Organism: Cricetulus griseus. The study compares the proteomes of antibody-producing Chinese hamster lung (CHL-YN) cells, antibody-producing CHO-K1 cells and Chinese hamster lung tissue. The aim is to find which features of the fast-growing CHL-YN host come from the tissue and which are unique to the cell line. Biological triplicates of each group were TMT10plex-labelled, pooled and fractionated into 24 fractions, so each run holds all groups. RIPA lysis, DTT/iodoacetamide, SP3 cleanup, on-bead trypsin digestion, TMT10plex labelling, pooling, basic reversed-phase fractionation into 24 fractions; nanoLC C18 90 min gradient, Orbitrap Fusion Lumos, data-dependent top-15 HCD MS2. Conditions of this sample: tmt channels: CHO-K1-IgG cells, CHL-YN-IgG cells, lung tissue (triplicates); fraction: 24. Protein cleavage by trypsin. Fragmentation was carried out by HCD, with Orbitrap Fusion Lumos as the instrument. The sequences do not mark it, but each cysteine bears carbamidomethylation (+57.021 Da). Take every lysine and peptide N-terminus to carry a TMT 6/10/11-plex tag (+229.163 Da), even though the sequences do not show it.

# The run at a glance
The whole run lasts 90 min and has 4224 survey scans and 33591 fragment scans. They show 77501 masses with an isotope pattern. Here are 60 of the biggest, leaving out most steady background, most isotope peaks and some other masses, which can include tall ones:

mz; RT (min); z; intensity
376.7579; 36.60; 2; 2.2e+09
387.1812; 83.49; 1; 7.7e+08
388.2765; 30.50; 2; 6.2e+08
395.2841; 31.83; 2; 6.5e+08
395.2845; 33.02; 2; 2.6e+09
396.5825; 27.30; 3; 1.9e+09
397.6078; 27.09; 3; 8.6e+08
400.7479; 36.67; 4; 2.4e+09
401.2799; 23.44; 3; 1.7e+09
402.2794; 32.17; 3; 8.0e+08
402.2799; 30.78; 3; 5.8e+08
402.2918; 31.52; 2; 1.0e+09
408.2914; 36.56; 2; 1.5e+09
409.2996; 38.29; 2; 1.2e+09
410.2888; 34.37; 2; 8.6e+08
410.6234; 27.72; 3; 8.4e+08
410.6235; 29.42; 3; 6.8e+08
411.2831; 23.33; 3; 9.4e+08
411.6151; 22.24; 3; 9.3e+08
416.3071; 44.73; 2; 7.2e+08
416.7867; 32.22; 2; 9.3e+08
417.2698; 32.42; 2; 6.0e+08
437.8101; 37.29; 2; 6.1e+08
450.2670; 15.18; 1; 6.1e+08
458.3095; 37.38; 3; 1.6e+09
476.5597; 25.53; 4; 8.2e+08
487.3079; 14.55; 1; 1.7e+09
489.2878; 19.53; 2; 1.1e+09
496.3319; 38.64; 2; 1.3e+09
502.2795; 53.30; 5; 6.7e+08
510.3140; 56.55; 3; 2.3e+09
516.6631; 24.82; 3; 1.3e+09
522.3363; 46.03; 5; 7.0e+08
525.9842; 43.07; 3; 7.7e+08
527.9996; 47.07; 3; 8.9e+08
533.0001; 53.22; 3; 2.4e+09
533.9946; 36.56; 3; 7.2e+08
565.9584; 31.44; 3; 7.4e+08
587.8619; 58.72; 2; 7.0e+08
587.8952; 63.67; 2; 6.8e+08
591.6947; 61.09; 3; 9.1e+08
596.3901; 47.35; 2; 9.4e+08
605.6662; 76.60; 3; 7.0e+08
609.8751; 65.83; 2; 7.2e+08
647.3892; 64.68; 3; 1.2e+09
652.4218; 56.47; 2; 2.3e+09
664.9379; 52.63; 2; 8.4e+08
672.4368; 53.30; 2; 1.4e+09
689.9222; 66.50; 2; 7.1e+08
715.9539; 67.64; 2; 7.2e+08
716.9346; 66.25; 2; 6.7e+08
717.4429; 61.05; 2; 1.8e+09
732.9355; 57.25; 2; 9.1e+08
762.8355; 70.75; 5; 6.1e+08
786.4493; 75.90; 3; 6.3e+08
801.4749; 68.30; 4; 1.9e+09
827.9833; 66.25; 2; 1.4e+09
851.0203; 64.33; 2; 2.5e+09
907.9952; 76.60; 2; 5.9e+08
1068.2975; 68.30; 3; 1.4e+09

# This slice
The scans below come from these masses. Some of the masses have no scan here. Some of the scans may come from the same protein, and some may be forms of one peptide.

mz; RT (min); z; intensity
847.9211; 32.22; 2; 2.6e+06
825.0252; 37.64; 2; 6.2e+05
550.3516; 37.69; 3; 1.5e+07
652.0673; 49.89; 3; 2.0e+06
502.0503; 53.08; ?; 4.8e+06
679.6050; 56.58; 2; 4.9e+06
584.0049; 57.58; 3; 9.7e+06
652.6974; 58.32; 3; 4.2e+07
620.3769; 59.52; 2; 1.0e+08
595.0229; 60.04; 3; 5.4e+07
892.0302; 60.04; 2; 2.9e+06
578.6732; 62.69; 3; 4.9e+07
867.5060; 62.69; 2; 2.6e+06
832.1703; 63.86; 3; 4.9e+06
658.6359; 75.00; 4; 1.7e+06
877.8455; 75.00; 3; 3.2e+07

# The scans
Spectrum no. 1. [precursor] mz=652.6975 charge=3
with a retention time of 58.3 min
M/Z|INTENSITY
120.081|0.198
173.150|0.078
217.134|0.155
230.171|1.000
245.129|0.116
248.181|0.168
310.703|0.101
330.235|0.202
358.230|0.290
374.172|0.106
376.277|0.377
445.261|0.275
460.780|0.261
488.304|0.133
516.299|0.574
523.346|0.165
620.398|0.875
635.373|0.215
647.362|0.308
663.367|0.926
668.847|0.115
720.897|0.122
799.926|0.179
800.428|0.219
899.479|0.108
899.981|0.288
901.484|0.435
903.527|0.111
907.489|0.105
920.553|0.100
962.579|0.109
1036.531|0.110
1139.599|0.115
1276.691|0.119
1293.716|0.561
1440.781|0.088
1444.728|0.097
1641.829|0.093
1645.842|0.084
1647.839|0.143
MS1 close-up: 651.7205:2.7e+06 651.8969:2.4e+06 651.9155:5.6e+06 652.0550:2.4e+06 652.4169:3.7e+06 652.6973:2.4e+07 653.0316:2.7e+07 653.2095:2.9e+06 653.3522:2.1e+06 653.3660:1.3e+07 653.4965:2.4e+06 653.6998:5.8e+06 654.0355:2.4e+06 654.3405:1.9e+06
Call: QSAFPFESGRPFK (confidence 99%)
Protein: Galectin (Lgals3, A0A8C2MX39)
Labelled peaks: 120.08 (imm(F)); 217.13 (internal FP-CO); 230.17 (tag ion); 245.13 (internal FP); 310.70 (y3++); 330.24 (a1); 358.23 (b1); 374.17 (internal PFE); 376.28 (y1); 445.26 (b2); 460.78 (y6++); 488.30 (a3); 516.30 (b3); 523.35 (y2); 620.40 (y3); 635.37 (a4); 647.36 (y9++); 663.37 (b4); 668.85 (b10++); 720.90 (y10++); 799.93 (y12++); 800.43 (y12++ M+1); 903.53 (y6-NH3); 907.49 (b6); 920.55 (y6); 1036.53 (b7); 1276.69 (y9-NH3); 1293.72 (y9); 1440.78 (y10)

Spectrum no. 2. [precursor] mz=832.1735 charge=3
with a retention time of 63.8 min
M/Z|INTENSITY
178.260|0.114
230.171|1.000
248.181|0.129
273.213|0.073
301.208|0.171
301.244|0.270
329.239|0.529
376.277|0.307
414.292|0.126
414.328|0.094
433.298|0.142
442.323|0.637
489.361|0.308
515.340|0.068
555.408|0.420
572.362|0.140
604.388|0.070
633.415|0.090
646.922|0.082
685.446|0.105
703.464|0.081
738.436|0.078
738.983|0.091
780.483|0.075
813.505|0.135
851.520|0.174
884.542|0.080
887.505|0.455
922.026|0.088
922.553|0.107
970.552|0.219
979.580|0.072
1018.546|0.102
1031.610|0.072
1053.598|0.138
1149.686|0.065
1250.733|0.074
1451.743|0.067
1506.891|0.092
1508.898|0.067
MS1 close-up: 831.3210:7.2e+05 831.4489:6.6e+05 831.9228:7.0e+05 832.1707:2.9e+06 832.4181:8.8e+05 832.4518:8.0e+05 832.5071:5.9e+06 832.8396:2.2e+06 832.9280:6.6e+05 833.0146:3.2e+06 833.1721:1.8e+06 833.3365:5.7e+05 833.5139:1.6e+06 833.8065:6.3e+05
Call: VILPPGKELAMPGEDLK (confidence 99%)
Protein: Elongation factor Tu (H671_3g10221, A0A061IAR7)
Labelled peaks: 230.17 (tag ion); 301.24 (a1); 329.24 (b1); 376.28 (y1); 414.33 (a2); 442.32 (b2); 489.36 (y2); 555.41 (b3); 604.39 (y3); 646.92 (b8++); 703.46 (b9++); 738.44 (internal PPGKE); 738.98 (b10++); 851.52 (internal PPGKEL); 887.51 (y6); 922.03 (y13++); 970.55 (y14++); 1018.55 (y7)

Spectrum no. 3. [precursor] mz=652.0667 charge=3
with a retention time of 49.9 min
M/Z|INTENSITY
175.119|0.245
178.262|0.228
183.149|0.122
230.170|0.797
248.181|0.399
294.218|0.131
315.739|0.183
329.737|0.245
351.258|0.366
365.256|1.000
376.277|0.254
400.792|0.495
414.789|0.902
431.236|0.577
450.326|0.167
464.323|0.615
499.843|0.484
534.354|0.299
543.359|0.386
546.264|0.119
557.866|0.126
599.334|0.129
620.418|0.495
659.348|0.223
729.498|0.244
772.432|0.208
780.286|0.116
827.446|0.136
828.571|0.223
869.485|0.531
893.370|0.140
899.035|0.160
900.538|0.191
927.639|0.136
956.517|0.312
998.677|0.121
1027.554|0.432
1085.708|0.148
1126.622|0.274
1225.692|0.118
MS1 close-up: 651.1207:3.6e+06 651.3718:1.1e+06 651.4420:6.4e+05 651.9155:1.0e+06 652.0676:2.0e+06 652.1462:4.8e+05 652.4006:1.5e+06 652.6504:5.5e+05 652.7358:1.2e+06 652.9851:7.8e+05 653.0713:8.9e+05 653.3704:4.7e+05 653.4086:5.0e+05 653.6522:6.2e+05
Call: KAAVVASPLLDQQR (confidence 99%)
Protein: Zinc finger CCCH domain-containing protein 13 isoform X1 (Zc3h13, A0A8C2M6R7)
Labelled peaks: 175.12 (y1); 230.17 (tag ion); 294.22 (b1++); 329.74 (b2++); 365.26 (b3++); 414.79 (b4++); 431.24 (y3); 464.32 (b5++); 499.84 (b6++); 534.35 (b7-H2O++); 543.36 (b7++); 546.26 (y4); 659.35 (y5); 729.50 (b3); 772.43 (y6); 828.57 (b4); 869.49 (y7); 927.64 (b5); 956.52 (y8); 998.68 (b6); 1027.55 (y9); 1085.71 (b7); 1126.62 (y10); 1225.69 (y11)

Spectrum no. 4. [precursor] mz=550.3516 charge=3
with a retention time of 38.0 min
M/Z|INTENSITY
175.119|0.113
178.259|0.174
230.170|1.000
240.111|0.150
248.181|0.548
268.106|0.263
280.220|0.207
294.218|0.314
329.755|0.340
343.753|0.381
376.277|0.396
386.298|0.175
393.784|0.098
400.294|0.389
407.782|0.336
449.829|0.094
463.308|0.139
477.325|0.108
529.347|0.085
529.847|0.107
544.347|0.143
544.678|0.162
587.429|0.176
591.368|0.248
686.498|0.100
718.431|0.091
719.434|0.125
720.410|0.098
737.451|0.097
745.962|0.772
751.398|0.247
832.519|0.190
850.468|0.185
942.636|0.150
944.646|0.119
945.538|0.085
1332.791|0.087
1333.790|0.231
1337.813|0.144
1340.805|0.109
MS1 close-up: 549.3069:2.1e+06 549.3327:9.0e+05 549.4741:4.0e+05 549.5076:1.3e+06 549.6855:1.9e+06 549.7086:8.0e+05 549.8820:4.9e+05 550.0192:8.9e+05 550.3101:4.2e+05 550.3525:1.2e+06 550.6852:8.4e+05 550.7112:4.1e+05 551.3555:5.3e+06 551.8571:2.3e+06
Call: KVIVCNTK (confidence 99%)
Protein: Galectin (Lgals3, A0A8C2MX39)
Labelled peaks: 230.17 (tag ion); 294.22 (b1++); 343.75 (b2++); 376.28 (y1); 400.29 (b3++); 449.83 (b4++); 477.33 (y2); 529.85 (b5++); 544.35 (parent-H2O+++); 544.68 (parent-NH3+++); 587.43 (b1); 591.37 (y3); 686.50 (b2); 751.40 (y4); 850.47 (y5); 945.54 (y6-H2O)

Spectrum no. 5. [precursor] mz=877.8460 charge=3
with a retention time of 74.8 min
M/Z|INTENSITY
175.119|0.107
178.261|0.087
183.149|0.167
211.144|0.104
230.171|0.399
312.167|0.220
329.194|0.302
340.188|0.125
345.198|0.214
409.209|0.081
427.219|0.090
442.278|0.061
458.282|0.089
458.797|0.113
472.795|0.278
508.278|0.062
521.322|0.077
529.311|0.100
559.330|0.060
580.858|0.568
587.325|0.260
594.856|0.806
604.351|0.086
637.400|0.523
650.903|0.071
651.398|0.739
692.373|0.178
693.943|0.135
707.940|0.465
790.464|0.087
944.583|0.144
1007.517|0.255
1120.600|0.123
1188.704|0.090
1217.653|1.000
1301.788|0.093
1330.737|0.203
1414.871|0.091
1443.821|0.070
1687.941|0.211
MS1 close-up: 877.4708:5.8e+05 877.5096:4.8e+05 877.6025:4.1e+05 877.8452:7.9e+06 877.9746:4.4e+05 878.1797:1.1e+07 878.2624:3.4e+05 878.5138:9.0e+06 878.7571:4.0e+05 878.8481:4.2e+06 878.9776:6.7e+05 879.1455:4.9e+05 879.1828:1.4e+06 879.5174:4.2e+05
Call: DLEKPFLLPIESVYSIPGR (confidence 99%)
Protein: Elongation factor Tu (H671_3g10221, A0A061IAR7)
Labelled peaks: 175.12 (y1); 183.15 (internal LP-CO); 211.14 (internal LP); 230.17 (tag ion); 312.17 (y3-NH3); 329.19 (y3); 340.19 (internal PIE); 345.20 (b1); 427.22 (internal PIES); 442.28 (y4); 458.28 (b2); 472.80 (b4++); 521.32 (b5++); 529.31 (y5); 559.33 (a3); 587.33 (b3); 594.86 (b6++); 651.40 (b7++); 692.37 (y6); 707.94 (b8++); 944.58 (b4); 1007.52 (y9); 1120.60 (y10); 1188.70 (b6); 1217.65 (y11); 1301.79 (b7); 1330.74 (y12); 1414.87 (b8); 1443.82 (y13); 1687.94 (y15)

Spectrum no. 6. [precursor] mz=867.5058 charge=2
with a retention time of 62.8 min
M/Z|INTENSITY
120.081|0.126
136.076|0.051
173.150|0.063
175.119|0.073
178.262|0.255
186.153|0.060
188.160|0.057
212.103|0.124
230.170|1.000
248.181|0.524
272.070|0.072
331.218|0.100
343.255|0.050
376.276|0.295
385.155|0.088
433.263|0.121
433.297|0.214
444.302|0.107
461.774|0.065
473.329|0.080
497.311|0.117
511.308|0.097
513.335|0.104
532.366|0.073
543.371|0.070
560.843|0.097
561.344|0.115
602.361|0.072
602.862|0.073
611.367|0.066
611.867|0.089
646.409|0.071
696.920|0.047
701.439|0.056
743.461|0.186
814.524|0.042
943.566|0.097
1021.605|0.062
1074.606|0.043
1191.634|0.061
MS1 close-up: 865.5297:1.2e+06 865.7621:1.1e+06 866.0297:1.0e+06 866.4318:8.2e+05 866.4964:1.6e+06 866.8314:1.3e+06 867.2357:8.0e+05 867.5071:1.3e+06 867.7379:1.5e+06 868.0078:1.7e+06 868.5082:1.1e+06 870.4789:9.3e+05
Call: TIVTGIEMFHK (confidence 99%)
Protein: Elongation factor Tu (H671_3g10221, A0A061IAR7)
Labelled peaks: 120.08 (imm(F)); 230.17 (tag ion); 331.22 (b1); 376.28 (y1); 444.30 (b2); 513.34 (y2); 543.37 (b3); 701.44 (b5); 814.52 (b6); 943.57 (b7); 1074.61 (b8); 1191.63 (y8)
Probably mixed in: YKDGVVTIGCVGFPNVGK, charge 3, m/z 866.50; its peaks: 433.30 (y2); 532.37 (y3); 646.41 (y4); 743.46 (y5); 1021.61 (b5)

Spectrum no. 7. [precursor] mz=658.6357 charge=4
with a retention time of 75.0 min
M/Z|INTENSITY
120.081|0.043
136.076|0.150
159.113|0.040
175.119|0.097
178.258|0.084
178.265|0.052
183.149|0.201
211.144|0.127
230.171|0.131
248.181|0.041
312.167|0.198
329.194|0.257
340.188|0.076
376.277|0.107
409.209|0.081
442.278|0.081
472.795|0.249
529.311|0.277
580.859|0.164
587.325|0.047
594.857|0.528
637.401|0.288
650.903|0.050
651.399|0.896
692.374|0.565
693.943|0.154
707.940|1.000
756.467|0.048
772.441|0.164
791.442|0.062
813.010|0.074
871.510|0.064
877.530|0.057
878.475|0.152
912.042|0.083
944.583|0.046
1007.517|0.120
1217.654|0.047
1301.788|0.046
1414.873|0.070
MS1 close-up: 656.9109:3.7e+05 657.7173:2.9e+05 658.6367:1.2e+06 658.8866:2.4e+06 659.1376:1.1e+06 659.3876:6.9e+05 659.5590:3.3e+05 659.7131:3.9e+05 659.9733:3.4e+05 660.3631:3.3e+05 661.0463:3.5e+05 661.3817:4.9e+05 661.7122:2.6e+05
Same neutral mass as scan 5, in a different charge state and at about the same time. The peaks in common include scan 5's b8++, y1, y3, y4, y5, y6, y9 and y11.
Call: DLEKPFLLPIESVYSIPGR (confidence 99%)
Protein: Elongation factor Tu (H671_3g10221, A0A061IAR7)
Labelled peaks: 120.08 (imm(F)); 136.08 (imm(Y)); 175.12 (y1); 183.15 (internal LP-CO); 211.14 (internal LP); 230.17 (tag ion); 312.17 (y3-NH3); 329.19 (y3); 340.19 (internal PIE); 442.28 (y4); 472.80 (b4++); 529.31 (y5); 587.33 (b3); 594.86 (b6++); 651.40 (b7++); 692.37 (y6); 707.94 (b8++); 756.47 (b9++); 791.44 (y7); 813.01 (b10++); 877.53 (b11++); 878.48 (y8); 912.04 (b12-H2O++); 944.58 (b4); 1007.52 (y9); 1217.65 (y11); 1301.79 (b7); 1414.87 (b8)

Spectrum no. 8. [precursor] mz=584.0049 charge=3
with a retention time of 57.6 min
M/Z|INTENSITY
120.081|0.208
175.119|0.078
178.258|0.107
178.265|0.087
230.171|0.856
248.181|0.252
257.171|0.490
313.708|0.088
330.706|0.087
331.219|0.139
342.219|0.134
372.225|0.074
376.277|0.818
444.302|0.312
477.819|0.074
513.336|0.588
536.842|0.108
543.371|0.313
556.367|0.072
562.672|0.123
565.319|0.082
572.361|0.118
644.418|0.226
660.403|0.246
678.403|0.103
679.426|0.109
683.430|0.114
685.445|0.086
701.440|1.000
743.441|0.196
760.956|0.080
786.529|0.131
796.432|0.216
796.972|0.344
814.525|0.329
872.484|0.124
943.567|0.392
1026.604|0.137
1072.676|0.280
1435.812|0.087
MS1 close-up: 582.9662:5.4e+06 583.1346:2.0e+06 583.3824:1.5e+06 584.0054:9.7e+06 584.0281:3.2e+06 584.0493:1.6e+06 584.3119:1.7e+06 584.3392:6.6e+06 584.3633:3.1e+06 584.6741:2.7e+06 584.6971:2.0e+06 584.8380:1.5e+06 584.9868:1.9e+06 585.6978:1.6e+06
Relative to scan 6, the neutral mass is about 16.00 Da heavier. Shared peaks include scan 6's b1, b2, b3, b5, b6, b7, y1 and y2.
Call: TIVTGIEM(+15.99)FHK (confidence 99%)
Protein: Elongation factor Tu (H671_3g10221, A0A061IAR7)
Labelled peaks: 120.08 (imm(F)); 230.17 (tag ion); 257.17 (y2++); 330.71 (y3++); 331.22 (b1); 376.28 (y1); 444.30 (b2); 513.34 (y2); 543.37 (b3); 562.67 (parent-CH4SO+++); 644.42 (b4); 660.40 (y3); 683.43 (b5-H2O); 701.44 (b5); 743.44 (y4-CH4SO); 786.53 (a6); 814.53 (b6); 872.48 (y5-CH4SO); 943.57 (b7); 1026.60 (b8-CH4SO)

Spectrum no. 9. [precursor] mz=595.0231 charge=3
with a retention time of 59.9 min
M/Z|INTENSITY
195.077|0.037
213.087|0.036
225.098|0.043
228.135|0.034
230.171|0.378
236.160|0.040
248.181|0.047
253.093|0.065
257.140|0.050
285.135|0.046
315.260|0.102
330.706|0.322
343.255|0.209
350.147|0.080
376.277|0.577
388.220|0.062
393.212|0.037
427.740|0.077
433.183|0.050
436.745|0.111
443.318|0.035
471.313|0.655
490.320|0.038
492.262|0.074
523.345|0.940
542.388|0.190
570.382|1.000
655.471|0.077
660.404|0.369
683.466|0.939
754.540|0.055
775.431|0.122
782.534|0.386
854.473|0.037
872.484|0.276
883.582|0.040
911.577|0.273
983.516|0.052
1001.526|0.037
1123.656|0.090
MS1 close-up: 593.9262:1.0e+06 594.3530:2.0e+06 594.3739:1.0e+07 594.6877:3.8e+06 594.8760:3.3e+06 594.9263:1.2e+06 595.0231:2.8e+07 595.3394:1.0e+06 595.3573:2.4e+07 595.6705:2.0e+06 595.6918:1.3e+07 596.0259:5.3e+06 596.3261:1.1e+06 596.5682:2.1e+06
Call: IQVLVEPDHFK (confidence 99%)
Protein: Galectin (Lgals3, A0A8C2MX39)
Labelled peaks: 213.09 (internal PD); 225.10 (internal DH-CO); 228.14 (internal QV); 230.17 (tag ion); 253.09 (internal DH); 257.14 (internal HF-CO); 285.14 (internal HF); 315.26 (a1); 330.71 (y3++); 343.26 (b1); 350.15 (internal PDH); 376.28 (y1); 388.22 (y4++); 427.74 (y5-H2O++); 436.75 (y5++); 443.32 (a2); 471.31 (b2); 492.26 (y6-H2O++); 523.35 (y2); 542.39 (a3); 570.38 (b3); 655.47 (a4); 660.40 (y3); 683.47 (b4); 754.54 (a5); 775.43 (y4); 782.53 (b5); 854.47 (y5-H2O); 872.48 (y5); 883.58 (a6); 911.58 (b6); 983.52 (y6-H2O); 1001.53 (y6); 1123.66 (b8)

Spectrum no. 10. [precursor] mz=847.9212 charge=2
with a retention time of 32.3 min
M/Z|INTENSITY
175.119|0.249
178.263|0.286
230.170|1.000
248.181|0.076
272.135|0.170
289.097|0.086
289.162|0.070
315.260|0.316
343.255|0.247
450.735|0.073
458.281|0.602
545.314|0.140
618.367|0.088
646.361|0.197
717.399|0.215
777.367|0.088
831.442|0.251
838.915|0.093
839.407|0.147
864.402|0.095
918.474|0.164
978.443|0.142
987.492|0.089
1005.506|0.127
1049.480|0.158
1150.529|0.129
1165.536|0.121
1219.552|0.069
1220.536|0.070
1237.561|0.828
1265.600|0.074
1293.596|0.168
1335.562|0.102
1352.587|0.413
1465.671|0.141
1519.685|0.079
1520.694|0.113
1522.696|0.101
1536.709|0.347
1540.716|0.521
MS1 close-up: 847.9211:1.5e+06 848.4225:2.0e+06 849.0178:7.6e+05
Call: IDSTANSSCQINR (confidence 99%)
Protein: Striatin (Strn, A0A9J7JY89)
Labelled peaks: 175.12 (y1); 230.17 (tag ion); 272.14 (y2-NH3); 289.10 (internal CQ); 289.16 (y2); 315.26 (a1); 343.26 (b1); 458.28 (b2); 545.31 (b3); 618.37 (a4); 646.36 (b4); 717.40 (b5); 777.37 (y6); 831.44 (b6); 838.92 (parent-H2O++); 839.41 (parent-NH3++); 864.40 (y7); 918.47 (b7); 978.44 (y8); 987.49 (b8-H2O); 1005.51 (b8); 1049.48 (y9); 1150.53 (y10); 1165.54 (b9); 1219.55 (y11-H2O); 1220.54 (y11-NH3); 1237.56 (y11); 1265.60 (a10); 1293.60 (b10); 1335.56 (y12-NH3); 1352.59 (y12)

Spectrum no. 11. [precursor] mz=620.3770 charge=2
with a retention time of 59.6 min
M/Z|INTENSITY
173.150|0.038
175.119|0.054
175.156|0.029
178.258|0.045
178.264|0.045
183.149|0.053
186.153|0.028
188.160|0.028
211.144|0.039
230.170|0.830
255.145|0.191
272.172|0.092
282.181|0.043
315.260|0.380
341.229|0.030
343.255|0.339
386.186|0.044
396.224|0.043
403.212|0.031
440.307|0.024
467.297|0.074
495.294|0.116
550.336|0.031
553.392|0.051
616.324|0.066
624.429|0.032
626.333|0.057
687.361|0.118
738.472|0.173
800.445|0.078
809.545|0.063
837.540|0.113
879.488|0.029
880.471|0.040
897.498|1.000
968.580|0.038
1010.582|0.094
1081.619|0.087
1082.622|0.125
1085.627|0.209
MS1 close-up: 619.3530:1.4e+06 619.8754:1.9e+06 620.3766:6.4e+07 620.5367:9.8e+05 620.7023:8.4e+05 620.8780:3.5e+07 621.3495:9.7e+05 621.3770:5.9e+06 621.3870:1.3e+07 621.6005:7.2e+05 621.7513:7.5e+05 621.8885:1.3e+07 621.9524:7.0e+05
Call: LPLAGGVMPR (confidence 99%)
Protein: Galectin (Lgals3, A0A8C2MX39)
Labelled peaks: 175.12 (y1); 183.15 (internal PL-CO); 211.14 (internal PL); 230.17 (tag ion); 255.15 (y2-NH3); 272.17 (y2); 282.18 (internal PLA); 315.26 (a1); 343.26 (b1); 386.19 (y3-NH3); 396.22 (internal PLAGG); 403.21 (y3); 440.31 (b2); 495.29 (internal PLAGGV); 553.39 (b3); 616.32 (y6); 624.43 (b4); 687.36 (y7); 738.47 (b6); 800.45 (y8); 809.55 (a7); 837.54 (b7); 880.47 (y9-NH3); 897.50 (y9); 968.58 (b8)

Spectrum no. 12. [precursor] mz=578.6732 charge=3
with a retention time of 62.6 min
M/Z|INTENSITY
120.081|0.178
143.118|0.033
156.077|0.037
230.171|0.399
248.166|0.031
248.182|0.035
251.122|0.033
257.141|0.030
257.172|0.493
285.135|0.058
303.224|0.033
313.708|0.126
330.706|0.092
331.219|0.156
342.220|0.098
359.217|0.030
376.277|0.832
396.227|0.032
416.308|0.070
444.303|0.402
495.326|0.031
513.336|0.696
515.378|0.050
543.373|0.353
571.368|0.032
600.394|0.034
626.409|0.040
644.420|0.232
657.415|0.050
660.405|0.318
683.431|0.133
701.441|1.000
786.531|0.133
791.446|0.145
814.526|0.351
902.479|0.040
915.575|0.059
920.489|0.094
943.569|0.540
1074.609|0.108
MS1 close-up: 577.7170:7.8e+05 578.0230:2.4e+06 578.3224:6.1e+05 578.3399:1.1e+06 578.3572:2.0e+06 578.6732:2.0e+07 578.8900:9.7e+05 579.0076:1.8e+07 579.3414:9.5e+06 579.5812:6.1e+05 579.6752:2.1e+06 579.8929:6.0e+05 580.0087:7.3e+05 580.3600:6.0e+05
The same neutral mass as scan 6, at another charge and at about the same time. Recurring here: that scan's b2, b3, b5, b6, b7, b8, y1 and y2.
Call: TIVTGIEMFHK (confidence 99%)
Protein: Elongation factor Tu (H671_3g10221, A0A061IAR7)
Labelled peaks: 120.08 (imm(F)); 230.17 (tag ion); 257.14 (internal FH-CO); 257.17 (y2++); 285.14 (internal FH); 303.22 (a1); 330.71 (y3++); 331.22 (b1); 376.28 (y1); 396.23 (y4++); 416.31 (a2); 444.30 (b2); 495.33 (y2-H2O); 513.34 (y2); 515.38 (a3); 543.37 (b3); 626.41 (b4-H2O); 644.42 (b4); 660.41 (y3); 683.43 (b5-H2O); 701.44 (b5); 786.53 (a6); 791.45 (y4); 814.53 (b6); 902.48 (y5-H2O); 915.58 (a7); 920.49 (y5); 943.57 (b7); 1074.61 (b8)

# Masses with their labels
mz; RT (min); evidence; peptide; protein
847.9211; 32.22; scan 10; IDSTANSSCQINR; Strn
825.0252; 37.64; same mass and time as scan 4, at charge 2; KVIVCNTK; Lgals3
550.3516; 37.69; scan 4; KVIVCNTK; Lgals3
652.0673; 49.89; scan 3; KAAVVASPLLDQQR; Zc3h13
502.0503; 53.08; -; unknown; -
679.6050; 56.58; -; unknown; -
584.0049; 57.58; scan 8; TIVTGIEM(+15.99)FHK; Elongation factor Tu (A0A061IAR7)
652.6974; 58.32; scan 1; QSAFPFESGRPFK; Lgals3
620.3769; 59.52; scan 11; LPLAGGVMPR; Lgals3
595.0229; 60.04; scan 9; IQVLVEPDHFK; Lgals3
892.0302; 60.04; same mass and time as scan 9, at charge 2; IQVLVEPDHFK; Lgals3
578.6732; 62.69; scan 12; TIVTGIEMFHK; Elongation factor Tu (A0A061IAR7)
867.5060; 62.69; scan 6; TIVTGIEMFHK; Elongation factor Tu (A0A061IAR7)
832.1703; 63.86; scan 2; VILPPGKELAMPGEDLK; Elongation factor Tu (A0A061IAR7)
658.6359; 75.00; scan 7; DLEKPFLLPIESVYSIPGR; Elongation factor Tu (A0A061IAR7)
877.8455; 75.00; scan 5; DLEKPFLLPIESVYSIPGR; Elongation factor Tu (A0A061IAR7)

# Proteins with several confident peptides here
- Scans 1, 4, 9 and 11: 4 peptides of Galectin (Lgals3, A0A8C2MX39). These scans cover residues 131-140, 180-187 and 198-221 of its 261 residues.
- Scans 2, 5, 6, 7, 8 and 12: 3 peptides of Elongation factor Tu (H671_3g10221, A0A061IAR7). These scans cover residues 259-277, 307-317 and 395-411 of its 458 residues.